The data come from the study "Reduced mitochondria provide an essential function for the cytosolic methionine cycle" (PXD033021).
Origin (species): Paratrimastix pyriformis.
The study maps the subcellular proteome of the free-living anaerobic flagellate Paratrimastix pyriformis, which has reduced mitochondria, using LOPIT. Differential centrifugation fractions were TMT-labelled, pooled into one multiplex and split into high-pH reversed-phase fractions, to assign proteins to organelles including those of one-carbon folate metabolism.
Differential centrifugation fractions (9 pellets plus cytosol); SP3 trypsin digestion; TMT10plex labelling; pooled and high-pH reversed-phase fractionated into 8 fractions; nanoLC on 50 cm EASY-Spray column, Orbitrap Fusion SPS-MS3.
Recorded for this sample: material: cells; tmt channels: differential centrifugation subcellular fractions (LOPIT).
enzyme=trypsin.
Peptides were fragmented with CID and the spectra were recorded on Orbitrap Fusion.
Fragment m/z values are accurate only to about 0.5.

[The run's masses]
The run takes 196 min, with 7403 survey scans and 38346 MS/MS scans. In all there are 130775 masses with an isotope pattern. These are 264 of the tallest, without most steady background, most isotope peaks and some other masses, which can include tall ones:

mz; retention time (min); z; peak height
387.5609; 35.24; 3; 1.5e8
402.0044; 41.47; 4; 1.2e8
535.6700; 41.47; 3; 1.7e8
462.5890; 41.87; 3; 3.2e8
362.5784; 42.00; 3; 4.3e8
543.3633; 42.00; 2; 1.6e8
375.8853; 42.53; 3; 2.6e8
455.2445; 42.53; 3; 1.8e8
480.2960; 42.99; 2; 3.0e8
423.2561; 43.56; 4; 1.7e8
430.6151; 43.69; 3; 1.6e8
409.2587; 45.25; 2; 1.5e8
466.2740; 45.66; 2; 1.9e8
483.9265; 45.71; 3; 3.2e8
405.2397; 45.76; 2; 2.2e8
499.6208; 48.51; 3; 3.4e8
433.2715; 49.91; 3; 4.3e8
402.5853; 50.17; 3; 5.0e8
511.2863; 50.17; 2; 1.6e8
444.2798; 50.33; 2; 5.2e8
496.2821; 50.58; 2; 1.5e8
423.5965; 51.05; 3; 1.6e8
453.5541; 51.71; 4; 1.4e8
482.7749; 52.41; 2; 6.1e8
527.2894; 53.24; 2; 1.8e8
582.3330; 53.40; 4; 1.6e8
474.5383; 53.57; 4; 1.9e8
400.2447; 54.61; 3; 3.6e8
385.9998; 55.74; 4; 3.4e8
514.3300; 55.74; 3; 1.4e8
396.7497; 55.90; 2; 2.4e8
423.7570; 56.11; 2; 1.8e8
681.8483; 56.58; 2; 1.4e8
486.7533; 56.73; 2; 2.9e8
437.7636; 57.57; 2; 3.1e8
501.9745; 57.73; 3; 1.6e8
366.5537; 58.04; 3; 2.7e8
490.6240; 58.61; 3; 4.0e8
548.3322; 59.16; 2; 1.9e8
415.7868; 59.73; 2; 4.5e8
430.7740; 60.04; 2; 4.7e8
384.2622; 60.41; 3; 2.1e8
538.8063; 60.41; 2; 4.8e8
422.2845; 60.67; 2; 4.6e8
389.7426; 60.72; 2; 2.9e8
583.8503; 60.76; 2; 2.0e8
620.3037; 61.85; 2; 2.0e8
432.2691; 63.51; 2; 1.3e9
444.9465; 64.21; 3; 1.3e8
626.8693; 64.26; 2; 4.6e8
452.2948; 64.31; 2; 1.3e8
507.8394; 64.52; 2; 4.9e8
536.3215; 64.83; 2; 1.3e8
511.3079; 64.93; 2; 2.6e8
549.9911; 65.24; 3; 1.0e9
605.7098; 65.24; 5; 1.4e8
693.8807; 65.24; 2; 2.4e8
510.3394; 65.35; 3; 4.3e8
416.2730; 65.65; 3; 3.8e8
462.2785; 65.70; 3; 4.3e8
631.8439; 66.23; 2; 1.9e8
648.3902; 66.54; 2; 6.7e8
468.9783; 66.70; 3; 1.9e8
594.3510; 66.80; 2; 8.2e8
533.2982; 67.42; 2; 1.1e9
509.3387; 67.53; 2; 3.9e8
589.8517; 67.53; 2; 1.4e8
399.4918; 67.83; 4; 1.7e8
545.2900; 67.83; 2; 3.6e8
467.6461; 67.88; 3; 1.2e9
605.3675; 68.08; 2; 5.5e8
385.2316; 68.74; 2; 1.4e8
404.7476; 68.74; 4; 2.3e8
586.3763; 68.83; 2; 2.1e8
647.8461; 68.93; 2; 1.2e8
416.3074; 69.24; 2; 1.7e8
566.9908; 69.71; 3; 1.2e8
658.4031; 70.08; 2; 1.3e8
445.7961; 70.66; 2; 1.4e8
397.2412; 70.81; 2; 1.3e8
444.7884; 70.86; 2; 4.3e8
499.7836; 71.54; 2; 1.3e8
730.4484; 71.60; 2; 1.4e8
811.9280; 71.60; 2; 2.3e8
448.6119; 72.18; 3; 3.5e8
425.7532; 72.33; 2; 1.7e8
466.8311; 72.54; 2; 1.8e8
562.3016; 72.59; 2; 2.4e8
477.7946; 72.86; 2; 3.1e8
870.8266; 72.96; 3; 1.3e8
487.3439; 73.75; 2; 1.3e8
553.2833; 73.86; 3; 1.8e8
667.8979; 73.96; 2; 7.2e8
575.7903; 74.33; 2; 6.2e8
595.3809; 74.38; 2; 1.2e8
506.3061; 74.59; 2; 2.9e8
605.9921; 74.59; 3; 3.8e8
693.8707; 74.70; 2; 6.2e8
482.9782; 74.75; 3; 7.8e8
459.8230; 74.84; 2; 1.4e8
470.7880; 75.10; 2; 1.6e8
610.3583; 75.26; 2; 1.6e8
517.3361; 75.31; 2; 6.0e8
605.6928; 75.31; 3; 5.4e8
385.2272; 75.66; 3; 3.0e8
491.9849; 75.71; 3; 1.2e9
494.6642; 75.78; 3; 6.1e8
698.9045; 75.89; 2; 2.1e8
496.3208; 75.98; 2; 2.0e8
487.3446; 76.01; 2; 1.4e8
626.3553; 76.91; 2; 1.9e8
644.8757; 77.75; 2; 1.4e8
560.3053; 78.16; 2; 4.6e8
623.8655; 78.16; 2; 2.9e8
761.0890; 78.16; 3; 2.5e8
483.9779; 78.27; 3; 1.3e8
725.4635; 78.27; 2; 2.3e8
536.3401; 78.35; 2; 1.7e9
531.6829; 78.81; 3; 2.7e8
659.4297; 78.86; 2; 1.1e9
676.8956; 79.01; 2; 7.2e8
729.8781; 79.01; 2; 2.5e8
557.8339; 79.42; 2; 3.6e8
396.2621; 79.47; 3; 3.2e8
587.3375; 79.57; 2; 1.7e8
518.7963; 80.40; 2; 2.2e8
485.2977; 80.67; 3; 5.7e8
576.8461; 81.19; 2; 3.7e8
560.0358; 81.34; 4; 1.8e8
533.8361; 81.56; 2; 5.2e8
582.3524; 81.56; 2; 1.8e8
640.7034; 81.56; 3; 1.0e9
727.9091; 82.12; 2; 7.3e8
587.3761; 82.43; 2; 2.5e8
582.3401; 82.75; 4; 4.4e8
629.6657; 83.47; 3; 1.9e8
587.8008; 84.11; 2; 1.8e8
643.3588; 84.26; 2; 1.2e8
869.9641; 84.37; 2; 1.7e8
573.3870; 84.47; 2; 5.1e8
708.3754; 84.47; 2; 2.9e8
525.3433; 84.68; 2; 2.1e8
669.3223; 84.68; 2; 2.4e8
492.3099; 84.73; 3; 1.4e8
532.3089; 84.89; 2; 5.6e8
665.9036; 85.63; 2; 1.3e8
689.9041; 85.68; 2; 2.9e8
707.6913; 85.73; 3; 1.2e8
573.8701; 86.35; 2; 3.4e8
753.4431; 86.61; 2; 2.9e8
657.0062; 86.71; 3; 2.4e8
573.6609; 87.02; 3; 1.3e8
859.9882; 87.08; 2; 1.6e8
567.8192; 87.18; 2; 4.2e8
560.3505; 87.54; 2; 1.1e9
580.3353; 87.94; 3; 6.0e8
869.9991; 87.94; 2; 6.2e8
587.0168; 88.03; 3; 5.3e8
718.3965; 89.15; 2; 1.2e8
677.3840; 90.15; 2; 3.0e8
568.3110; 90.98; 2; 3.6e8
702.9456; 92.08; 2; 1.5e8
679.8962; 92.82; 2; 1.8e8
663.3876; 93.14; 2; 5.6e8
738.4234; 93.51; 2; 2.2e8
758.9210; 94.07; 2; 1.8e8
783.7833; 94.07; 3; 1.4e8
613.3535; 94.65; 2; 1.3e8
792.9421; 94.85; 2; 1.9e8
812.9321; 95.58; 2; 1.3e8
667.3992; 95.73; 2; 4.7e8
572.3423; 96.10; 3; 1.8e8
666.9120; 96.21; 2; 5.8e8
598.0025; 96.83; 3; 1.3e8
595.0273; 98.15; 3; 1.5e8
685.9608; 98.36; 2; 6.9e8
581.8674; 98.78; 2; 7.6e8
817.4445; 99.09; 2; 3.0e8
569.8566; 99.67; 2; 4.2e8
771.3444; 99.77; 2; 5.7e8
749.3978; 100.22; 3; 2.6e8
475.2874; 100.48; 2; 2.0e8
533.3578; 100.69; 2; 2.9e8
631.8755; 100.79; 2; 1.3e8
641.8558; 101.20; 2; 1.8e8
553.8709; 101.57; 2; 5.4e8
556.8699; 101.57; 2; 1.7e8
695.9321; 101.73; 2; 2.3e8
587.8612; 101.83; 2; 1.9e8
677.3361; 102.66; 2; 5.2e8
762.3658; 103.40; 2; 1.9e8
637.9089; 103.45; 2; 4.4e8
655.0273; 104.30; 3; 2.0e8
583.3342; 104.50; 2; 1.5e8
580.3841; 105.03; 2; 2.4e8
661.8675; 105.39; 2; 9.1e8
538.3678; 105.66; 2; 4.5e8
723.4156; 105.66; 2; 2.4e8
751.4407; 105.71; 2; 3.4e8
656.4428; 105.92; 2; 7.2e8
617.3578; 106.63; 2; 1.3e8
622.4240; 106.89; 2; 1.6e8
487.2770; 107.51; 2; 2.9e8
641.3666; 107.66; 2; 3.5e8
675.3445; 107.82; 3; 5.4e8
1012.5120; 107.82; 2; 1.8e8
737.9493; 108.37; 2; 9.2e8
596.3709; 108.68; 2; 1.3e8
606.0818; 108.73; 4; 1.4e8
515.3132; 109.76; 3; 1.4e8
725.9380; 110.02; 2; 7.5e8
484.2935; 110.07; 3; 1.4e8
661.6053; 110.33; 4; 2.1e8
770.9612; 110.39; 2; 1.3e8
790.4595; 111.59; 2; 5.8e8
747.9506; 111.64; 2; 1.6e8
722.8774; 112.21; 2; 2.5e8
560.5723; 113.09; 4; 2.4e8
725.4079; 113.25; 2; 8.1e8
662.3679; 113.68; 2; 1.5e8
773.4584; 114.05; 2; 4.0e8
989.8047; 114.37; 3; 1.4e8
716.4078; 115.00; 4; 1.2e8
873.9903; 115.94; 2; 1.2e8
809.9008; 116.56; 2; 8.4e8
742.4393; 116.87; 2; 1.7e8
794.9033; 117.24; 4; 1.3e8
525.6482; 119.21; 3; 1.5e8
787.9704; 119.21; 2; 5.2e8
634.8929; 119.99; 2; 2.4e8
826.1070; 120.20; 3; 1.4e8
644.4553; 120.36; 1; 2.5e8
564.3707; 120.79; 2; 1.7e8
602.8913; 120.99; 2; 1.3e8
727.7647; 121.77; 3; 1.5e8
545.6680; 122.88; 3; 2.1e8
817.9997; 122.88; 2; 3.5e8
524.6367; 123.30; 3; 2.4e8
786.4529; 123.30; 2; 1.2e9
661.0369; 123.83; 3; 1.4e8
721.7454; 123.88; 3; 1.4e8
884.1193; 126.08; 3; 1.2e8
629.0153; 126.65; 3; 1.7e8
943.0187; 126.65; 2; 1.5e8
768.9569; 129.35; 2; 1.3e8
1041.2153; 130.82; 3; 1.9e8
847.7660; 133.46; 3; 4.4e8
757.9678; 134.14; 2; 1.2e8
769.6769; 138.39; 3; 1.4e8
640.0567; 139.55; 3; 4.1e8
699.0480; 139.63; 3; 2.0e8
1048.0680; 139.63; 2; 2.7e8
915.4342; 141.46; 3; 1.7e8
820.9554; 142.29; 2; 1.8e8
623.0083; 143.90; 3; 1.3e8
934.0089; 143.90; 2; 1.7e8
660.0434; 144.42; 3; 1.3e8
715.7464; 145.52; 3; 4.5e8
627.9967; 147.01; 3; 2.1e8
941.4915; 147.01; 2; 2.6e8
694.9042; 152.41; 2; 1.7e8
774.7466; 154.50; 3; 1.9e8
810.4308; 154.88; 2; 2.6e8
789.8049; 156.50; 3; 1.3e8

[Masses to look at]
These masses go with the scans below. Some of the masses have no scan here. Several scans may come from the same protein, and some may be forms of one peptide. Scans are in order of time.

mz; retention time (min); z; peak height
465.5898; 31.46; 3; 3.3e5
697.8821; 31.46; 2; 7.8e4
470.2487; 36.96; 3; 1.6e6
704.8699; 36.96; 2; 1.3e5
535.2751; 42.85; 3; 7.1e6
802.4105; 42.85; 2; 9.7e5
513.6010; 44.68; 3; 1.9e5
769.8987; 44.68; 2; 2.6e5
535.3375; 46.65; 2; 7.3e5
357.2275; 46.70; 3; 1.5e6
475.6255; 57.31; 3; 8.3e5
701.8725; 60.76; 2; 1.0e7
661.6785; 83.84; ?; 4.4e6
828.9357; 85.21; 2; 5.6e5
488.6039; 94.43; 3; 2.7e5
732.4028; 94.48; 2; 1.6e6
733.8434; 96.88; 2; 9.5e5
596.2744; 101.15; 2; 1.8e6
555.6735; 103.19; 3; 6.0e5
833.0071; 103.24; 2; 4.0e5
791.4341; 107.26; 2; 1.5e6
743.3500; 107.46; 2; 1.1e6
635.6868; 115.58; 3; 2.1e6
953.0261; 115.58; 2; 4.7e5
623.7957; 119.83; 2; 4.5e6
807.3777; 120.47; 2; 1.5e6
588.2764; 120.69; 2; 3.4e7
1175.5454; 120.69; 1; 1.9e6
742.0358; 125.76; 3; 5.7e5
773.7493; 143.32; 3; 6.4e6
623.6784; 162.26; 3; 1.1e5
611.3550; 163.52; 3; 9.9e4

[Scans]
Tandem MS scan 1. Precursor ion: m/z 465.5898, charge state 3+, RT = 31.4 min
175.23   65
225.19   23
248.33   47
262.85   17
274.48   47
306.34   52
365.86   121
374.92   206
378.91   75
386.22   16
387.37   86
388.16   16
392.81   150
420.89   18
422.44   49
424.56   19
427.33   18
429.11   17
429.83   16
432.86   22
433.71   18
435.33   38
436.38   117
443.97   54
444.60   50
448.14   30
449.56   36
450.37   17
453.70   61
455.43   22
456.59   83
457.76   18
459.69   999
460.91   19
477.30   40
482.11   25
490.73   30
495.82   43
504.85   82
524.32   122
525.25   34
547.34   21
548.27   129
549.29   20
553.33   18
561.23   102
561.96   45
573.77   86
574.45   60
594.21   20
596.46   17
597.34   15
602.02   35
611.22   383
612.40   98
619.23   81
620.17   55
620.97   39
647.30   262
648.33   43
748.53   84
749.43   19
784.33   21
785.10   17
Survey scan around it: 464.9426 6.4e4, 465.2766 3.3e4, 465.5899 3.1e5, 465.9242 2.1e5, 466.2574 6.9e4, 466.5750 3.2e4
Identified fragments: y1 +R 175.23 | y3 +IV 387.37 | y4 +H 524.32 | y5++ +S 306.34 | y6 +H 748.53 | y6++ 374.92 | b2 +(tmt)-SC(cam) 477.30 | b3 +A 548.27 | b4 +V 647.30 | b5 +H 784.33 | b5++ 392.81 | b6++ +S 436.38 | b7++ +H 504.85 | b8++ +I 561.23 | y6-H2O++ 365.86 | y5 or b9++ 611.22 | y4 iso1 525.25 | b3 iso1 549.29 | b4 iso1 648.33 | y6 iso1 749.43
Top hit: (tmt)-SC(cam)AVHSHIVR 99%
Source protein: peptidylprolyl isomerase (PAPYR_3419, A0ABQ8UMI2)

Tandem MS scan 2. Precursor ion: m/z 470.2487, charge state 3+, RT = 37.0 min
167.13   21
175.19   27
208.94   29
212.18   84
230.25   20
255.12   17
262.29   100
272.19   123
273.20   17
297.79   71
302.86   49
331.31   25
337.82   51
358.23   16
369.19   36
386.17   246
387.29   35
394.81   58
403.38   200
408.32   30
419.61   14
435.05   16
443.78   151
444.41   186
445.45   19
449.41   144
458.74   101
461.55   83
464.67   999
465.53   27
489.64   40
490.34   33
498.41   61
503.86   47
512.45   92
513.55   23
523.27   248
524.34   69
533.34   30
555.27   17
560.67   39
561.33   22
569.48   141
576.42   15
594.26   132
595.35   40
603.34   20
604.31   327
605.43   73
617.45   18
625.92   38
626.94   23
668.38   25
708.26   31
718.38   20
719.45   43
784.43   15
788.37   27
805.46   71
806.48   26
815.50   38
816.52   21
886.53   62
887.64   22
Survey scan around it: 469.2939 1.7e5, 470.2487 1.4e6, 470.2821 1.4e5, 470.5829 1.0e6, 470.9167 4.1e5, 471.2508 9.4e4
Identified fragments: y1 +R 175.19 | y2 +P 272.19 | y3 +N 386.17 | y4 +H 523.27 | y4++ 262.29 | y5 +A 594.26 | y5++ 297.79 | y6 +N 708.26 | y7 +P 805.46 | y7++ 403.38 | b1 +(tmt)-T 331.31 | b2 +I 444.41 | b3 +C(cam) 604.31 | b5 +PN 815.50 | b5++ 408.32 | b6 +A 886.53 | b6++ 443.78 | b7++ +H 512.45 | b8++ +N 569.48 | y3-NH3 369.19 | precursor-H2O+++ 464.67 | y3 iso1 387.29 | b2 iso1 445.45 | y4 iso1 524.34 | y5 iso1 595.35 | b3 iso1 605.43 | y7 iso1 806.48 | b5 iso1 816.52 | b6 iso1 887.64
Top hit: (tmt)-TIC(cam)PNAHNPR 99%
Source protein: Hect e3 ubiquitin (PAPYR_3196, A0ABQ8UT78)

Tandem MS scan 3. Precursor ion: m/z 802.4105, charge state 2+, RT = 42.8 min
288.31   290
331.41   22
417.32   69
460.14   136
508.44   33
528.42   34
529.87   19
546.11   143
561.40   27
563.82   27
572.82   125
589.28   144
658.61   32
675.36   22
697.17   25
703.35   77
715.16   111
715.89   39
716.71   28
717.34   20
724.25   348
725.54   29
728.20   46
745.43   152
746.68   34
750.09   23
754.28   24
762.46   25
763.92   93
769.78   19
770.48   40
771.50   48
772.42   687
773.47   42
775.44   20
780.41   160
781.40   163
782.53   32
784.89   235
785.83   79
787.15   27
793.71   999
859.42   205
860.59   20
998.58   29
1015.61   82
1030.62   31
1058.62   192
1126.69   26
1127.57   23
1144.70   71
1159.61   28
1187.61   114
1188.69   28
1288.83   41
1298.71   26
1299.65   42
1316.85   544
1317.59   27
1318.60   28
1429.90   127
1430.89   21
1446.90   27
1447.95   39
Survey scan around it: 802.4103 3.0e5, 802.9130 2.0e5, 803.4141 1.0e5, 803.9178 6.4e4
Identified fragments: y2 +LR 288.31 | y3 +E 417.32 | y4 +E 546.11 | y5 +E 675.36 | y6 +S 762.46 | y7 +P 859.42 | y8 +R 1015.61 | y8++ 508.44 | y9 +E 1144.70 | y9++ 572.82 | b1 +(tmt)-T 331.41 | b2 +E 460.14 | b3 +E 589.28 | b4 +R 745.43 | b7 +PSE 1058.62 | b8 +E 1187.61 | b9 +E 1316.85 | b10 +L 1429.90 | y4-H2O 528.42 | y8-NH3 998.58 | y9-H2O 1126.69 | b9-H2O 1298.71 | b9-NH3 1299.65 | a3 561.40 | a7 1030.62 | a8 1159.61 | precursor-H2O++ 793.71 | y7 iso1 860.59 | b8 iso1 1188.69 | b10 iso1 1430.89
Top hit: (tmt)-TEERPSEEELR 99%
Source protein: Protein kinase domain-containing protein (PAPYR_9050, A0ABQ8UAX5)

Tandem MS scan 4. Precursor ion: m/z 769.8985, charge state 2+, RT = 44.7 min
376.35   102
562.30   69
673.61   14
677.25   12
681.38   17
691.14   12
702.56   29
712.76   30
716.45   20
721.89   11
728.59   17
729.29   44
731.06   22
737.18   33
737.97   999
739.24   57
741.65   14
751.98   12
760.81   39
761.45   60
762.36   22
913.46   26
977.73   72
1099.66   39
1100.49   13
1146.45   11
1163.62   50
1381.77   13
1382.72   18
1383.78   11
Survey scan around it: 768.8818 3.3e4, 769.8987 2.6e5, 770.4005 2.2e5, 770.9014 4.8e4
Identified fragments: y1 +K(tmt) 376.35 | b10 1163.62
Top hit: (tmt)-ANM(ox)GAATDADK(tmt) 99%
Source protein: Glutathione S-transferase (PAPYR_4971, A0ABQ8UN82)

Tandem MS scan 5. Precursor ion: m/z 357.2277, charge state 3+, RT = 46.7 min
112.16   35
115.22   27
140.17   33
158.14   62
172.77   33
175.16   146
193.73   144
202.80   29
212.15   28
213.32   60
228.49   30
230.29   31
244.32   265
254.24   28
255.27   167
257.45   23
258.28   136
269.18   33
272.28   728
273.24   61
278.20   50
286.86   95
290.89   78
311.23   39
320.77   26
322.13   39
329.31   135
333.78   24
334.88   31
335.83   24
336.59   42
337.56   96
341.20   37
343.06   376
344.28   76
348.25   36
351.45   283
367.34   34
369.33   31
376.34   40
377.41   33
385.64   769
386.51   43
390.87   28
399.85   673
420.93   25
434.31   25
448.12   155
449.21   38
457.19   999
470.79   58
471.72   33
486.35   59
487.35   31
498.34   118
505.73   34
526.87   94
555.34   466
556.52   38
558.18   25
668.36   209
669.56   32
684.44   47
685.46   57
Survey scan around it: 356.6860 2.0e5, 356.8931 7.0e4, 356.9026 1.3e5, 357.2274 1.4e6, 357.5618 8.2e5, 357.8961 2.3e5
Identified fragments: y1 +R 175.16 | y2 +P 272.28 | y4 +LI 498.34 | y5 +G 555.34 | y6 +E 684.44 | b1++ +(tmt)-R 193.73 | b2++ +E 258.28 | b3++ +G 286.86 | b4 +L 685.46 | b5++ +I 399.85 | b6++ +P 448.12 | y2-NH3 255.27 | y6++ or b4++ 343.06 | precursor-H2O+++ 351.45 | y5 iso1 556.52
Top hit: (tmt)-REGLIPR 99%
Source protein: a variant or close relative of Protein kinase domain-containing protein (PAPYR_9050, A0ABQ8UAX5)

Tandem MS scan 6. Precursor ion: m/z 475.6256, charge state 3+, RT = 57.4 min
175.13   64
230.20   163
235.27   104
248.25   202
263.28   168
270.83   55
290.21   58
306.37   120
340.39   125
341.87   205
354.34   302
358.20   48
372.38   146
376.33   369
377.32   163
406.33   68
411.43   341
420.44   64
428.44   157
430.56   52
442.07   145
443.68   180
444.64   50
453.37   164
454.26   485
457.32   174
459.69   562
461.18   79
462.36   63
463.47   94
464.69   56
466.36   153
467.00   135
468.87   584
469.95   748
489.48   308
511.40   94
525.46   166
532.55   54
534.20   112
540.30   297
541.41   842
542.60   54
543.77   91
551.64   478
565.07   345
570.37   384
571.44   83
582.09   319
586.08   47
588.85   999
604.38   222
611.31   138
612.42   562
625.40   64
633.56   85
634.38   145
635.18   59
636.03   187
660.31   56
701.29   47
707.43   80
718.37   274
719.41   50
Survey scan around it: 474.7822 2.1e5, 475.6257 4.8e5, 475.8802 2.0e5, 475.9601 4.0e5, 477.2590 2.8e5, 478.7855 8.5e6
Identified fragments: y1 +K(tmt) 376.33 | y2 +I 489.48 | y3 +D 604.38 | y4 +N 718.37 | y5++ +H 428.44 | y7++ +VL 534.20 | b1 +(tmt)-Q 358.20 | b2 +V 457.32 | b3 +L 570.37 | b4 +H 707.43 | b4++ 354.34 | b5++ +N 411.43 | b6++ +D 468.87 | b7++ or y7-H2O++ 525.46 | precursor-H2O+++ 469.95 | b3 iso1 571.44 | y4 iso1 719.41
Top hit: (tmt)-QVLHNDIK(tmt) 99%
Source protein: Protein kinase domain-containing protein (PAPYR_9050, A0ABQ8UAX5)

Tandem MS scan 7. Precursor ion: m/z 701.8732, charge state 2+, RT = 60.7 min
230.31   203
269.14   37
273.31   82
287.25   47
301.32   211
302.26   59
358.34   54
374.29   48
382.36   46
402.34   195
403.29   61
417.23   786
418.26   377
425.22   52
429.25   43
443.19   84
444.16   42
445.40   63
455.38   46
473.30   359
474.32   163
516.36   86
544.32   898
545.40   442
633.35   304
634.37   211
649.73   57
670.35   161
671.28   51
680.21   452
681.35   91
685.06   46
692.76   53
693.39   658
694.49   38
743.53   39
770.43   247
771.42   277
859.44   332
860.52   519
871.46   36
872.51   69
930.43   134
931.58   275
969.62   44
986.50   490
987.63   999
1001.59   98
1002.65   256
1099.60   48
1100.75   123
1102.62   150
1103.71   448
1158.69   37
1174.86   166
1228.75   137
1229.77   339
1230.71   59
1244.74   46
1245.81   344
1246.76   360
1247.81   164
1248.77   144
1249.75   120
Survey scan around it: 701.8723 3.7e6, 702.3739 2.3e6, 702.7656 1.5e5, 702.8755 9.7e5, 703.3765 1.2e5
Identified fragments: y3 +LER 417.23 | y5 +TD 633.35 | y7 +PE 859.44 | y8 +A 930.43 | y9 +A 1001.59 | y10 +T 1102.62 | b1 +(tmt)-A 301.32 | b2 +T 402.34 | b3 +A 473.30 | b4 +A 544.32 | b6 +PE 770.43 | b7 +T 871.46 | b8 +D 986.50 | b9 +L 1099.60 | b10 +E 1228.75 | y2-NH3 287.25 | b3-H2O 455.38 | a1 273.31 | a2 374.29 | a3 445.40 | a4 516.36 | b2 iso1 403.29
Top hit: (tmt)-ATAAPETDLER 99%
Source protein: Protein kinase domain-containing protein (PAPYR_9050, A0ABQ8UAX5)

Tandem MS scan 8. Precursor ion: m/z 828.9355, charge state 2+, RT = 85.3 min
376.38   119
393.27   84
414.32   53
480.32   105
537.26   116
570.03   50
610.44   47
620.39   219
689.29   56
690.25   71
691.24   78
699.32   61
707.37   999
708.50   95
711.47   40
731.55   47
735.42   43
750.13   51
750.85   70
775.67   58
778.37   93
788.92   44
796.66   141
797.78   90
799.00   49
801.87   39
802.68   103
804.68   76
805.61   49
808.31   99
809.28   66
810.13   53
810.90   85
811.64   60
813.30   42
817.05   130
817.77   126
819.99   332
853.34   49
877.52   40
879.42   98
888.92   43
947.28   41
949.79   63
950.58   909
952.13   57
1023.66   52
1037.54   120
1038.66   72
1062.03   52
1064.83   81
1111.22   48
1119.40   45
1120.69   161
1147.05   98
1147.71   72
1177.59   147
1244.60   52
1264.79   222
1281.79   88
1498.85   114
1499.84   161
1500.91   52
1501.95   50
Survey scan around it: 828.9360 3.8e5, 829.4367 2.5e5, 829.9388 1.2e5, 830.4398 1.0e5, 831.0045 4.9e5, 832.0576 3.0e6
Identified fragments: y1 +K(tmt) 376.38 | y3 +PF 620.39 | y4 +S 707.37 | y6 +GD 879.42 | y8 +GS 1023.66 | y9 +P 1120.69 | y10 +G 1177.59 | y11 +S 1264.79 | b1 +(tmt)-Y 393.27 | b2 +S 480.32 | b3 +G 537.26 | b5 +PG 691.24 | b6 +S 778.37 | b8 +GD 950.58 | b9 +S 1037.54 | b11 +PF 1281.79 | precursor-H2O++ 819.99 | y4 iso1 708.50 | b9 iso1 1038.66
Top hit: (tmt)-YSGPGSGDSPFK(tmt) 99%
Source protein: Protein kinase domain-containing protein (PAPYR_9050, A0ABQ8UAX5)

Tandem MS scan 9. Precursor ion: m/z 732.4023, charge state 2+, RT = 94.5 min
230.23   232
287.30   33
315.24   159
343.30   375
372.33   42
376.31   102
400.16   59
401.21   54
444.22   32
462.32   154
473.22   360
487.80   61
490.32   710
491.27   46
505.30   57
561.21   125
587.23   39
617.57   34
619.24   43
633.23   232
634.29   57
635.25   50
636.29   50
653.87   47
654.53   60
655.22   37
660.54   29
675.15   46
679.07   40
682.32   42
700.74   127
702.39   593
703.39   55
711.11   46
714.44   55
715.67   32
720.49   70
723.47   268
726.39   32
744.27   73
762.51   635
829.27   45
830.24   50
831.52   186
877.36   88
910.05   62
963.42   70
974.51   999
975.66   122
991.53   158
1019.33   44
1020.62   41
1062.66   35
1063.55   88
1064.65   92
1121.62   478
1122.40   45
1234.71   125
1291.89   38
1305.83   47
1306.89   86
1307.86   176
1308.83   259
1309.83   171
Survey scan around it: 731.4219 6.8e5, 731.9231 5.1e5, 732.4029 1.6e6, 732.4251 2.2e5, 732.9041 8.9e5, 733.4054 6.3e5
Identified fragments: y1 +K(tmt) 376.31 | y2 +P 473.22 | y3 +C(cam) 633.23 | y4 +E 762.51 | y5 +D 877.36 | y6 +P 974.51 | y6++ 487.80 | y7 +F 1121.62 | y7++ 561.21 | b1 +(tmt)-L 343.30 | b2 +F 490.32 | b4 +PD 702.39 | b5 +E 831.52 | b6 +C(cam) 991.53 | a1 315.24 | a2 462.32 | precursor-H2O++ 723.47 | b2 iso1 491.27 | y3 iso1 634.29 | b4 iso1 703.39 | y6 iso1 975.66
Top hit: (tmt)-LFPDEC(cam)PK(tmt) 99%
Source protein: peptidylprolyl isomerase (PAPYR_3419, A0ABQ8UMI2)

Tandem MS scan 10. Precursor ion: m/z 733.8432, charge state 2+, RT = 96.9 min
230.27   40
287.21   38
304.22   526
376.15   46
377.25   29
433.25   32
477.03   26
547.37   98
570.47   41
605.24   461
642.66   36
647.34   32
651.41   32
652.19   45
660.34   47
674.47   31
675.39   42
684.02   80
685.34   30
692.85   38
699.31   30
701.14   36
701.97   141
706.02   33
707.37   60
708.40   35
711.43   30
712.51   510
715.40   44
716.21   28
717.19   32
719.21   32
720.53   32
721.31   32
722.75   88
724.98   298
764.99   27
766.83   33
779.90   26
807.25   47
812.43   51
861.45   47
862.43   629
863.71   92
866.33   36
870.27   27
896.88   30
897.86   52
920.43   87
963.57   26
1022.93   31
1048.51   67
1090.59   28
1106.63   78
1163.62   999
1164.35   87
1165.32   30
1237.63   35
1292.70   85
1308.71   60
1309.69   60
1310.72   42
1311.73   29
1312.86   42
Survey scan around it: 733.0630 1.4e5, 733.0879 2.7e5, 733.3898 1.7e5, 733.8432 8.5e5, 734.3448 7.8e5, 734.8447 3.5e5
Identified fragments: y2 +ER 304.22 | y4 +WD 605.24 | y6 +SD 807.25 | y7 +L 920.43 | y9 +GE 1106.63 | b3 +(tmt)-MGE 547.37 | b4 +L 660.34 | b6 +SD 862.43 | b7 +W 1048.51 | b8 +D 1163.62 | b9 +E 1292.70 | y2-NH3 287.21 | precursor-H2O++ 724.98
Top hit: (tmt)-MGELSDWDER 99%
Source protein: Hect e3 ubiquitin (PAPYR_3196, A0ABQ8UT78)

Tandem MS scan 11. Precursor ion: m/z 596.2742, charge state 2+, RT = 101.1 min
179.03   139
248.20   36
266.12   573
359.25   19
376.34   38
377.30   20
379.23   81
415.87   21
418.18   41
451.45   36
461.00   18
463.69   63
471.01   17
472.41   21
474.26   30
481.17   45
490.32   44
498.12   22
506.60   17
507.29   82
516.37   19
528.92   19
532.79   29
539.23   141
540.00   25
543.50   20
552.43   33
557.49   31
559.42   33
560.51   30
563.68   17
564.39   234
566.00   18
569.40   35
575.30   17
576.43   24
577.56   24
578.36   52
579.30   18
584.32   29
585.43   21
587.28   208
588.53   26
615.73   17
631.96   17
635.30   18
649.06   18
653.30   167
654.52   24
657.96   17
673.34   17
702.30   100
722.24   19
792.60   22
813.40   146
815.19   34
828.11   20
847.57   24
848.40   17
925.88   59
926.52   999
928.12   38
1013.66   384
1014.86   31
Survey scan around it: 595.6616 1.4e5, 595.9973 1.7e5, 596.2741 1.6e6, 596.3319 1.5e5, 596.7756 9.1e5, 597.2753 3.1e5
Identified fragments: y1 +C(cam) 179.03 | y2 +S 266.12 | y3 +I 379.23 | y4 +C(cam) 539.23 | y5 +Y 702.30 | b2 +(tmt)-M(ox)L 490.32 | b3 +Y 653.30 | b4 +C(cam) 813.40 | b5 +I 926.52 | b6 +S 1013.66 | y2-H2O 248.20 | b2-H2O 472.41 | precursor-H2O++ 587.28 | b6 iso1 1014.86
Top hit: (tmt)-M(ox)LYC(cam)ISC(cam) 99%
Source protein: peptidylprolyl isomerase (PAPYR_3419, A0ABQ8UMI2)

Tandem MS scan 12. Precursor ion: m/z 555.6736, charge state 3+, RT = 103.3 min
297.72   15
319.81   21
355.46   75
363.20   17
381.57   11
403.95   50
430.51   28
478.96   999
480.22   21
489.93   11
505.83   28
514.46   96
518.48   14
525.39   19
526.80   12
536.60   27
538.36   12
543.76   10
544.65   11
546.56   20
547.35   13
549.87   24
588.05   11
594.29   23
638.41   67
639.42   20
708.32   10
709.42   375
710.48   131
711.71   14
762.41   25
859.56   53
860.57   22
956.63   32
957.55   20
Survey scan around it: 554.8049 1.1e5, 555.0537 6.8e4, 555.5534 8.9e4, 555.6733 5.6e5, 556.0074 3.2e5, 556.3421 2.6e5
Identified fragments: y6 594.29 | y8 +PA 762.41 | y9 +P 859.56 | y9++ 430.51 | y10 +P 956.63 | y10++ 478.96 | y11++ +A 514.46 | b4 638.41 | b5 +A 709.42 | b9++ 536.60 | y5-NH3 480.22 | precursor-H2O+++ 549.87 | b4 iso1 639.42 | b5 iso1 710.48 | y9 iso1 860.57 | y10 iso1 957.55
Top hit: (tmt)-VPVIAPPPAPGAPPR 90%
Source protein: Glutathione S-transferase (PAPYR_4971, A0ABQ8UN82)

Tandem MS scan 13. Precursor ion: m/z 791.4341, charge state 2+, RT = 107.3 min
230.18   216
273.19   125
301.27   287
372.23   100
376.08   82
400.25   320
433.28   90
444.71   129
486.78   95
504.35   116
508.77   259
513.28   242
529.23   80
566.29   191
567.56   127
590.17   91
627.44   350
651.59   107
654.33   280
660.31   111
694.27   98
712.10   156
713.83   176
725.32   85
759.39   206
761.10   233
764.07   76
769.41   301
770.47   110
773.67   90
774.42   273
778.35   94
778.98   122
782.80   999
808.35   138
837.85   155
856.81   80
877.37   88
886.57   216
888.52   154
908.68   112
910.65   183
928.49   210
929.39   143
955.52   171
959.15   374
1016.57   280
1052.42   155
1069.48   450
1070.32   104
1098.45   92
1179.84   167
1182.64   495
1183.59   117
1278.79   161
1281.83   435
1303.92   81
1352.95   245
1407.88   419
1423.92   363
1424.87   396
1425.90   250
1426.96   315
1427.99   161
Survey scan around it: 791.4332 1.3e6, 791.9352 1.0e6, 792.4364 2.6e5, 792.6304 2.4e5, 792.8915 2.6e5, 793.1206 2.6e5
Identified fragments: y4 566.29 | y5 +Q 694.27 | y6 +N 808.35 | y7 +F 955.52 | y8 +N 1069.48 | y9 +L 1182.64 | y10 +V 1281.83 | b1 +(tmt)-A 301.27 | b2 +V 400.25 | b3 +L 513.28 | b4 +N 627.44 | b5 +F 774.42 | b6 +N 888.52 | b7 +Q 1016.57 | b9 +YV 1278.79 | b10 +E 1407.88 | a1 273.19 | a2 372.23 | precursor-H2O++ 782.80 | y8 iso1 1070.32 | y9 iso1 1183.59
Top hit: (tmt)-AVLNFNQYVER 99%
Source protein: Protein kinase domain-containing protein (PAPYR_9050, A0ABQ8UAX5)

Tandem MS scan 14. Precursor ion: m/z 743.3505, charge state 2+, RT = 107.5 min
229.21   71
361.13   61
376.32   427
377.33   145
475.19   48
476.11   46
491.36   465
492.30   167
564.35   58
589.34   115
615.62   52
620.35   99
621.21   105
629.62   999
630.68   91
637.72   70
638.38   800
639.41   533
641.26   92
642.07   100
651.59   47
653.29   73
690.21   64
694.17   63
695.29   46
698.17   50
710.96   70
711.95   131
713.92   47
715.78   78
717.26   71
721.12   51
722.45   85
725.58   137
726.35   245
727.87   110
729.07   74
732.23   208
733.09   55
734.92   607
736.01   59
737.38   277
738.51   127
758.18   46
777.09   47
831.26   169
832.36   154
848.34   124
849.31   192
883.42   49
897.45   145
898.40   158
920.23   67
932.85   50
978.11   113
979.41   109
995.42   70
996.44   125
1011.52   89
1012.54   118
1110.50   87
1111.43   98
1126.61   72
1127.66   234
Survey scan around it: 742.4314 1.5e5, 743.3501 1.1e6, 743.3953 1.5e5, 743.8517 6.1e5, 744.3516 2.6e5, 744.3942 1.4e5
Identified fragments: y1 +K(tmt) 376.32 | y2 +D 491.36 | y3 +F 638.38 | y4 +V 737.38 | y5 +C(cam) 897.45 | y6 +N 1011.52 | y7 +D 1126.61 | y8++ +M 629.62 | b2 +DI 229.21 | b4 +MD 475.19 | b5 +N 589.34 | b7 +C(cam)V 848.34 | b8 +F 995.42 | b9 +D 1110.50 | b6-NH3 732.23 | b7-NH3 831.26 | y3-H2O or y8-H2O++ 620.35 | y1 iso1 377.33 | y2 iso1 492.30 | b6-NH3 iso1 733.09 | y4 iso1 738.51
Top hit: DIMDNC(cam)VFDK(tmt) 99%
Source protein: peptidylprolyl isomerase (PAPYR_3419, A0ABQ8UMI2)

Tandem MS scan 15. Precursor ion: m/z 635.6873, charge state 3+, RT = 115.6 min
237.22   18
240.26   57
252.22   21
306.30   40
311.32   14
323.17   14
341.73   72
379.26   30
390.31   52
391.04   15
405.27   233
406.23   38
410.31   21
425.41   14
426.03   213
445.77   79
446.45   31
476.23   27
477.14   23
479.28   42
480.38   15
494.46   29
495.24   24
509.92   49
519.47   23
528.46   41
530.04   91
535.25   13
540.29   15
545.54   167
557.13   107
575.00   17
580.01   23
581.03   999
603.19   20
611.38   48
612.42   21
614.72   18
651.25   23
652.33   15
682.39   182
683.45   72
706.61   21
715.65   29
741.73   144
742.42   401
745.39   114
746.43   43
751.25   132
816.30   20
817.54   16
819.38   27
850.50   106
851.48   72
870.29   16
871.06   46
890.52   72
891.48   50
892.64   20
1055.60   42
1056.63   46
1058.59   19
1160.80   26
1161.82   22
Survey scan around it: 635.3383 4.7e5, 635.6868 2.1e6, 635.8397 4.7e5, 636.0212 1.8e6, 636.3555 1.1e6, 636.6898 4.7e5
Identified fragments: y4 405.27 | y5 +A 476.23 | y8 +PAT 745.39 | y12 1055.60 | b4 540.29 | b5 +A 611.38 | b6 +A 682.39 | b8 +PA 850.50 | b8++ 426.03 | b10++ +PA 509.92 | b11++ +A 545.54 | b12 +A 1160.80 | b12++ 581.03 | b16++ 751.25 | y4 iso1 406.23 | b5 iso1 612.42 | b6 iso1 683.45 | y8 iso1 746.43 | b8 iso1 851.48 | b12 iso1 1161.82
Top hit: (tmt)-APAAAAPAPAAAPATAPAAF 90%
Source protein: peptidylprolyl isomerase (PAPYR_3419, A0ABQ8UMI2)

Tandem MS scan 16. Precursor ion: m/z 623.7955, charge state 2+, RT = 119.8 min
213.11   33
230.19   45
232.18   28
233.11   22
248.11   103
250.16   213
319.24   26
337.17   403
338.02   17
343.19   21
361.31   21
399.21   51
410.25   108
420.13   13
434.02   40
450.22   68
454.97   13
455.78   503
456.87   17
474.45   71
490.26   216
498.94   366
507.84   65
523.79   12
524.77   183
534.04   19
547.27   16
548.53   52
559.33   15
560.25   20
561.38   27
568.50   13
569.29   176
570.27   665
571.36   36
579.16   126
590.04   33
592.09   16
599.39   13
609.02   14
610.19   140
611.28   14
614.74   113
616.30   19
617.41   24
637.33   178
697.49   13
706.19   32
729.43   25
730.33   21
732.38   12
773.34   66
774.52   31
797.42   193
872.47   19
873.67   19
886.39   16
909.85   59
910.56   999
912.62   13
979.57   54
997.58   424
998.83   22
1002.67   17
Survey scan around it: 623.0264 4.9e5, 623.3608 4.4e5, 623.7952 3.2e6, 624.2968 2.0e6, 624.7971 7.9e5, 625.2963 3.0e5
Identified fragments: y2 +C(cam)A 250.16 | y3 +S 337.17 | y4 +I 450.22 | y5 +C(cam) 610.19 | y6 +Y 773.34 | b1 +(tmt)-M 361.31 | b2 +L 474.45 | b3 +Y 637.33 | b4 +C(cam) 797.42 | b5 +I 910.56 | b6 +S 997.58 | y2-H2O 232.18 | y3-H2O 319.24 | b6-H2O 979.57 | precursor-H2O++ 614.74 | y5 iso1 611.28 | y6 iso1 774.52
Top hit: (tmt)-MLYC(cam)ISC(cam)A 99%
Source protein: peptidylprolyl isomerase (PAPYR_3419, A0ABQ8UMI2)

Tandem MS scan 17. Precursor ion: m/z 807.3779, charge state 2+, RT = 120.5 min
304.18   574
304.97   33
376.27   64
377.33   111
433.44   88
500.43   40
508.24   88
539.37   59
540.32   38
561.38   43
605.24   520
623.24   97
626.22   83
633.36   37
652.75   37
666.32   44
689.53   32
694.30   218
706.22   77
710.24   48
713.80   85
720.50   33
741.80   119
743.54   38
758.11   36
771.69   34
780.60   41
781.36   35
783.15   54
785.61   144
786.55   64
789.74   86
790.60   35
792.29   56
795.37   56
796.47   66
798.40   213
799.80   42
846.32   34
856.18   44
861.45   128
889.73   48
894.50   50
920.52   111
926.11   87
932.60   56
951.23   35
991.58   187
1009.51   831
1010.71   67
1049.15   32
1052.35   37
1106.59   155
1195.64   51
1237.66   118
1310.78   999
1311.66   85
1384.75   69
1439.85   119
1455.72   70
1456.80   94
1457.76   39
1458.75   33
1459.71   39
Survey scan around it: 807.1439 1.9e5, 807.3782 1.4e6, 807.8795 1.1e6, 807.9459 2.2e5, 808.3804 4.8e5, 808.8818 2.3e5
Against scan 10, this peptide measures about 147.07 Da heavier. The peaks in common include scan 10's y2, y4, y7 and y9. Shifted by that mass: that scan's b3 to 694.30 (b4 here), b6 to 1009.51 (b7 here), b7 to 1195.64 (b8 here), b8 to 1310.78 (b9 here), b9 to 1439.85 (b10 here).
Identified fragments: y2 +ER 304.18 | y4 +WD 605.24 | y5 +D 720.50 | y7 +LS 920.52 | y9 +GE 1106.59 | y10 +M 1237.66 | b1 +(tmt)-F 377.33 | b2 +M 508.24 | b4 +GE 694.30 | b6 +LS 894.50 | b7 +D 1009.51 | b8 +W 1195.64 | b9 +D 1310.78 | b10 +E 1439.85 | b7-H2O 991.58 | a4 666.32 | precursor-H2O++ 798.40 | b7 iso1 1010.71 | b9 iso1 1311.66
Top hit: (tmt)-FMGELSDWDER 99%
Source protein: Hect e3 ubiquitin (PAPYR_3196, A0ABQ8UT78)

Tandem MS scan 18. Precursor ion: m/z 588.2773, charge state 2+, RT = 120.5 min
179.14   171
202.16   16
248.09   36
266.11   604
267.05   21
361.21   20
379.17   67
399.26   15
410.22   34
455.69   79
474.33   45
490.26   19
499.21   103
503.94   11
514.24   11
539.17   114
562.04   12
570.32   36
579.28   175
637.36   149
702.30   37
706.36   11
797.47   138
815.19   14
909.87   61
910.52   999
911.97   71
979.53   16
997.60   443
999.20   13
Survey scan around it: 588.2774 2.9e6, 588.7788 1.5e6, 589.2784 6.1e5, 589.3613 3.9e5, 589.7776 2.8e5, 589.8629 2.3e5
Relative to scan 11, the neutral mass is about 15.99 Da lighter. Shared peaks include scan 11's y1, y2, y3, y4 and y5. Shifted by that mass: scan 11's b2 to 474.33, b3 to 637.36, b4 to 797.47, b5 to 910.52, b6 to 997.60.
Identified fragments: y1 +C(cam) 179.14 | y2 +S 266.11 | y3 +I 379.17 | y4 +C(cam) 539.17 | y5 +Y 702.30 | b2 +(tmt)-ML 474.33 | b3 +Y 637.36 | b4 +C(cam) 797.47 | b5 +I 910.52 | b6 +S 997.60 | y2-H2O 248.09 | b6-H2O 979.53 | precursor-H2O++ 579.28
Top hit: (tmt)-MLYC(cam)ISC(cam) 99%
Source protein: peptidylprolyl isomerase (PAPYR_3419, A0ABQ8UMI2)

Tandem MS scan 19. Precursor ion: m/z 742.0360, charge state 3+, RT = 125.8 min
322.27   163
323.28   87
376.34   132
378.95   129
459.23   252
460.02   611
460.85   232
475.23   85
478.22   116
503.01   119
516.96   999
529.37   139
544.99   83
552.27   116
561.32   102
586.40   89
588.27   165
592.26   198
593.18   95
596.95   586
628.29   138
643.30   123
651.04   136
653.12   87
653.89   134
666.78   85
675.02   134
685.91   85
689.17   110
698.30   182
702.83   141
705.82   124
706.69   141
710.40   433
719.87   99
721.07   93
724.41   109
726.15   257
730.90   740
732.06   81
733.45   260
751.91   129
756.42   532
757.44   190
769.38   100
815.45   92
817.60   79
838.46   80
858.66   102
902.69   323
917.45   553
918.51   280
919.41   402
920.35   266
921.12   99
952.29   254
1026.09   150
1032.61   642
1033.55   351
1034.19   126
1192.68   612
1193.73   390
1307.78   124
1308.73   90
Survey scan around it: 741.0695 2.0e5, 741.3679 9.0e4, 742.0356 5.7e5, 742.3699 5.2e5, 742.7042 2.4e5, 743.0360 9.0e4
Identified fragments: y2 +FR 322.27 | y4 +GV 478.22 | y5 +N 592.26 | y8 +PDL 917.45 | y8++ 459.23 | y9++ +D 516.96 | b3 +(tmt)-SPD 529.37 | b4 +V 628.29 | b5 +Q 756.42 | b6 +Y 919.41 | b9 +IC(cam)D 1307.78 | b10++ +P 702.83 | b14++ 902.69 | b15++ +V 952.29 | y10++ or b8++ 596.95 | b7 or y9 1032.61 | y10 or b8 1192.68 | y5 iso1 593.18 | b5 iso1 757.44 | y8 iso1 918.51 | b6 iso1 920.35 | b9 iso1 1308.73
Top hit: (tmt)-SPDVQYIC(cam)DPDLNGVFR 99%
Source protein: Uncharacterized protein (PAPYR_8162, A0ABQ8UBC9)

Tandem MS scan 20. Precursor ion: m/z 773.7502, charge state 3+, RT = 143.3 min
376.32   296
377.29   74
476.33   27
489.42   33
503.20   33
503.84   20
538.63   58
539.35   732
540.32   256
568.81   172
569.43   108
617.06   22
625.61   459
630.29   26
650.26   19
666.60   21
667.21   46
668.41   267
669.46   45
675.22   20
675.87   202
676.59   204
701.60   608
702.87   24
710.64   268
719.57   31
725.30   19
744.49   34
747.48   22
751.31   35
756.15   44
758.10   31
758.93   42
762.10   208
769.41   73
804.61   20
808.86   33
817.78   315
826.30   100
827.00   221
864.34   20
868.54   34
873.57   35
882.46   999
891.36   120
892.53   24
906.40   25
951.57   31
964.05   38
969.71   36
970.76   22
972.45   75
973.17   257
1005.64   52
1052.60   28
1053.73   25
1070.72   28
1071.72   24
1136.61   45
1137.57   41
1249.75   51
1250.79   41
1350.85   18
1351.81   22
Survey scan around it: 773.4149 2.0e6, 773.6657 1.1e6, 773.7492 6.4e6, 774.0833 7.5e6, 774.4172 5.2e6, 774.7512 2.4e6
Identified fragments: y1 +K(tmt) 376.32 | y2 +Y 539.35 | y3 +E 668.41 | y4 +T 769.41 | y5 +L 882.46 | y6 +S 969.71 | y7 +T 1070.72 | b4 630.29 | b5 +N 744.49 | b7 +FN 1005.64 | b8 +M 1136.61 | b8++ 568.81 | b9 +L 1249.75 | b9++ 625.61 | b10 +T 1350.85 | b10++ 675.87 | b11++ +S 719.57 | b13++ +LT 826.30 | b15++ +EY 972.45 | y6-H2O 951.57 | y7-H2O 1052.60 | b6-H2O 873.57 | b11-H2O++ 710.64 | b13-H2O++ 817.78 | b6 or b14++ 891.36 | y1 iso1 377.29 | y2 iso1 540.32 | y3 iso1 669.46 | y6 iso1 970.76 | y7 iso1 1071.72 | b8 iso1 1137.57 | b9 iso1 1250.79
Top hit: (tmt)-VTAENFNMLTSLTEYK(tmt) 99%
Source protein: Hect e3 ubiquitin (PAPYR_3196, A0ABQ8UT78)

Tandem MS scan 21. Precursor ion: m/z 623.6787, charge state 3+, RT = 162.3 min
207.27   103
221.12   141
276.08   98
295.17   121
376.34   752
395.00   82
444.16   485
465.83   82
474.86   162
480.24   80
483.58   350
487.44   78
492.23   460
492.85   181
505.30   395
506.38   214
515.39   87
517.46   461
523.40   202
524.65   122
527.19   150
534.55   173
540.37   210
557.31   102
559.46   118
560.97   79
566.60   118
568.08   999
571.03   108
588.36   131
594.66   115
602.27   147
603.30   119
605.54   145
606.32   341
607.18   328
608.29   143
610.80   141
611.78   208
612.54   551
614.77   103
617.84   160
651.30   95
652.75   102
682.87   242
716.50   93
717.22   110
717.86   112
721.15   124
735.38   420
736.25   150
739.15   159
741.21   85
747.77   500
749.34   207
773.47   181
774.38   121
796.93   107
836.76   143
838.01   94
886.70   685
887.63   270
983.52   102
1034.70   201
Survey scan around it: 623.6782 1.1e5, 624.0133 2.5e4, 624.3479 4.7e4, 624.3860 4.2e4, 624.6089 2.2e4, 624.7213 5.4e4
Identified fragments: y1 +K(tmt) 376.34 | y2 +E 505.30 | y4 +DD 735.38 | y6 +FT 983.52 | y6++ 492.23 | b4 773.47 | b5++ +I 444.16 | b6++ +F 517.46 | b7++ +T 568.08 | b9++ +DD 682.87 | b10++ +E 747.77 | y2-H2O 487.44 | precursor-H2O+++ 617.84 | y4 iso1 736.25
Top hit: (tmt)-LPFWIFTDDEK(tmt) 99%
Source protein: Uncharacterized protein (PAPYR_8162, A0ABQ8UBC9)

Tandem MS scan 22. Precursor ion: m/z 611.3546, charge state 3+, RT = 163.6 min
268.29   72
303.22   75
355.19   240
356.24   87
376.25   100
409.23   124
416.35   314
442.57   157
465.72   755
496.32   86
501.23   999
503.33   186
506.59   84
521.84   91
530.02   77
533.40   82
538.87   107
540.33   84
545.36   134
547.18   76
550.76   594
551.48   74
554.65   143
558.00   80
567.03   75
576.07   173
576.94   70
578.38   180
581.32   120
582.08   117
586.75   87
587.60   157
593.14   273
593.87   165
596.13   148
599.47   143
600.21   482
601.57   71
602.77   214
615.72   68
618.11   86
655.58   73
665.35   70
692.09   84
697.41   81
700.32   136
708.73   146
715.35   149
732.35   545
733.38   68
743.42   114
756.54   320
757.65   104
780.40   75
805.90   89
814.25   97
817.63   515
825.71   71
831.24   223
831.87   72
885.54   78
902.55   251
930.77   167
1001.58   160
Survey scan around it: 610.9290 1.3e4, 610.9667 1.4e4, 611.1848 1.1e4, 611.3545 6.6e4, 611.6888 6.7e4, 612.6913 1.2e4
Identified fragments: y2 +QR 303.22 | y3 +L 416.35 | y4 +S 503.33 | y6 +ND 732.35 | y8 +AV 902.55 | b5 817.63 | b6 +L 930.77 | b7 +A 1001.58 | b7++ 501.23 | b8++ +V 550.76 | b10++ +ND 665.35 | y8-NH3 885.54 | b12-H2O++ 756.54 | y6 iso1 733.38
Top hit: (tmt)-VLFDLLAVNDSLQR 99%
Source protein: Uncharacterized protein (PAPYR_2503, A0ABQ8UU24)

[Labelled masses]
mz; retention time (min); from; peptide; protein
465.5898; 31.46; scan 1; (tmt)-SC(cam)AVHSHIVR; peptidylprolyl isomerase (A0ABQ8UMI2)
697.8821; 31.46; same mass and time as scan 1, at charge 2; (tmt)-SC(cam)AVHSHIVR; peptidylprolyl isomerase (A0ABQ8UMI2)
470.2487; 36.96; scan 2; (tmt)-TIC(cam)PNAHNPR; Hect e3 ubiquitin (A0ABQ8UT78)
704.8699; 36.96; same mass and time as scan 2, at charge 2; (tmt)-TIC(cam)PNAHNPR; Hect e3 ubiquitin (A0ABQ8UT78)
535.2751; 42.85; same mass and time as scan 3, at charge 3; (tmt)-TEERPSEEELR; Protein kinase domain-containing protein (A0ABQ8UAX5)
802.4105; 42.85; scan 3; (tmt)-TEERPSEEELR; Protein kinase domain-containing protein (A0ABQ8UAX5)
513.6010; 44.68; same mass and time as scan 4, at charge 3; (tmt)-ANM(ox)GAATDADK(tmt); Glutathione S-transferase (A0ABQ8UN82)
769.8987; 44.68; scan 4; (tmt)-ANM(ox)GAATDADK(tmt); Glutathione S-transferase (A0ABQ8UN82)
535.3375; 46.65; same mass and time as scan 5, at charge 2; (tmt)-REGLIPR; a variant or close relative of Protein kinase domain-containing protein (A0ABQ8UAX5)
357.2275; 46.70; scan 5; (tmt)-REGLIPR; a variant or close relative of Protein kinase domain-containing protein (A0ABQ8UAX5)
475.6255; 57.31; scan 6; (tmt)-QVLHNDIK(tmt); Protein kinase domain-containing protein (A0ABQ8UAX5)
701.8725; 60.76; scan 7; (tmt)-ATAAPETDLER; Protein kinase domain-containing protein (A0ABQ8UAX5)
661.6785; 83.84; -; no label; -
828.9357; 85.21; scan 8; (tmt)-YSGPGSGDSPFK(tmt); Protein kinase domain-containing protein (A0ABQ8UAX5)
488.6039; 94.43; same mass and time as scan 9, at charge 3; (tmt)-LFPDEC(cam)PK(tmt); peptidylprolyl isomerase (A0ABQ8UMI2)
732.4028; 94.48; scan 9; (tmt)-LFPDEC(cam)PK(tmt); peptidylprolyl isomerase (A0ABQ8UMI2)
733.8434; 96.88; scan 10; (tmt)-MGELSDWDER; Hect e3 ubiquitin (A0ABQ8UT78)
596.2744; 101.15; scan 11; (tmt)-M(ox)LYC(cam)ISC(cam); peptidylprolyl isomerase (A0ABQ8UMI2)
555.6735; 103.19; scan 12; (tmt)-VPVIAPPPAPGAPPR; Glutathione S-transferase (A0ABQ8UN82)
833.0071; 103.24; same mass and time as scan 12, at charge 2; (tmt)-VPVIAPPPAPGAPPR; Glutathione S-transferase (A0ABQ8UN82)
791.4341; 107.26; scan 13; (tmt)-AVLNFNQYVER; Protein kinase domain-containing protein (A0ABQ8UAX5)
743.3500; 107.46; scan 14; DIMDNC(cam)VFDK(tmt); peptidylprolyl isomerase (A0ABQ8UMI2)
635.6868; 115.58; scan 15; (tmt)-APAAAAPAPAAAPATAPAAF; peptidylprolyl isomerase (A0ABQ8UMI2)
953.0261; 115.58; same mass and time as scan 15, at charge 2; (tmt)-APAAAAPAPAAAPATAPAAF; peptidylprolyl isomerase (A0ABQ8UMI2)
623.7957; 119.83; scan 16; (tmt)-MLYC(cam)ISC(cam)A; peptidylprolyl isomerase (A0ABQ8UMI2)
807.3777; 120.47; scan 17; (tmt)-FMGELSDWDER; Hect e3 ubiquitin (A0ABQ8UT78)
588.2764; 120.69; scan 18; (tmt)-MLYC(cam)ISC(cam); peptidylprolyl isomerase (A0ABQ8UMI2)
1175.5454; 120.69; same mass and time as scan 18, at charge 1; (tmt)-MLYC(cam)ISC(cam); peptidylprolyl isomerase (A0ABQ8UMI2)
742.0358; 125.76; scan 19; (tmt)-SPDVQYIC(cam)DPDLNGVFR; Uncharacterized protein (A0ABQ8UBC9)
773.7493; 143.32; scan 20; (tmt)-VTAENFNMLTSLTEYK(tmt); Hect e3 ubiquitin (A0ABQ8UT78)
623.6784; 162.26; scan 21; (tmt)-LPFWIFTDDEK(tmt); Uncharacterized protein (A0ABQ8UBC9)
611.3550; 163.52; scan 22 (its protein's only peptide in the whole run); (tmt)-VLFDLLAVNDSLQR; Uncharacterized protein (A0ABQ8UU24) (rests on one peptide)

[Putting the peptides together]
- Scans 1, 9, 11, 14, 15, 16 and 18: 6 peptides of peptidylprolyl isomerase (PAPYR_3419, A0ABQ8UMI2). These scans cover residues 550-557, 802-811, 821-835 and 874-893 of its 893 residues.
- Scans 2, 10, 17 and 20: 4 peptides of Hect e3 ubiquitin (PAPYR_3196, A0ABQ8UT78). These scans cover residues 78-93 and 399-419 of its 632 residues.
- Scans 3, 5, 6, 7, 8 and 13: 6 peptides of Protein kinase domain-containing protein (PAPYR_9050, A0ABQ8UAX5) or of its close relatives.
- Scans 4 and 12: 2 peptides of Glutathione S-transferase (PAPYR_4971, A0ABQ8UN82). These scans cover residues 118-132 and 475-485 of its 565 residues.
- Scans 19 and 21: 2 peptides of Uncharacterized protein (PAPYR_8162, A0ABQ8UBC9). These scans cover residues 592-602 and 864-880 of its 3112 residues.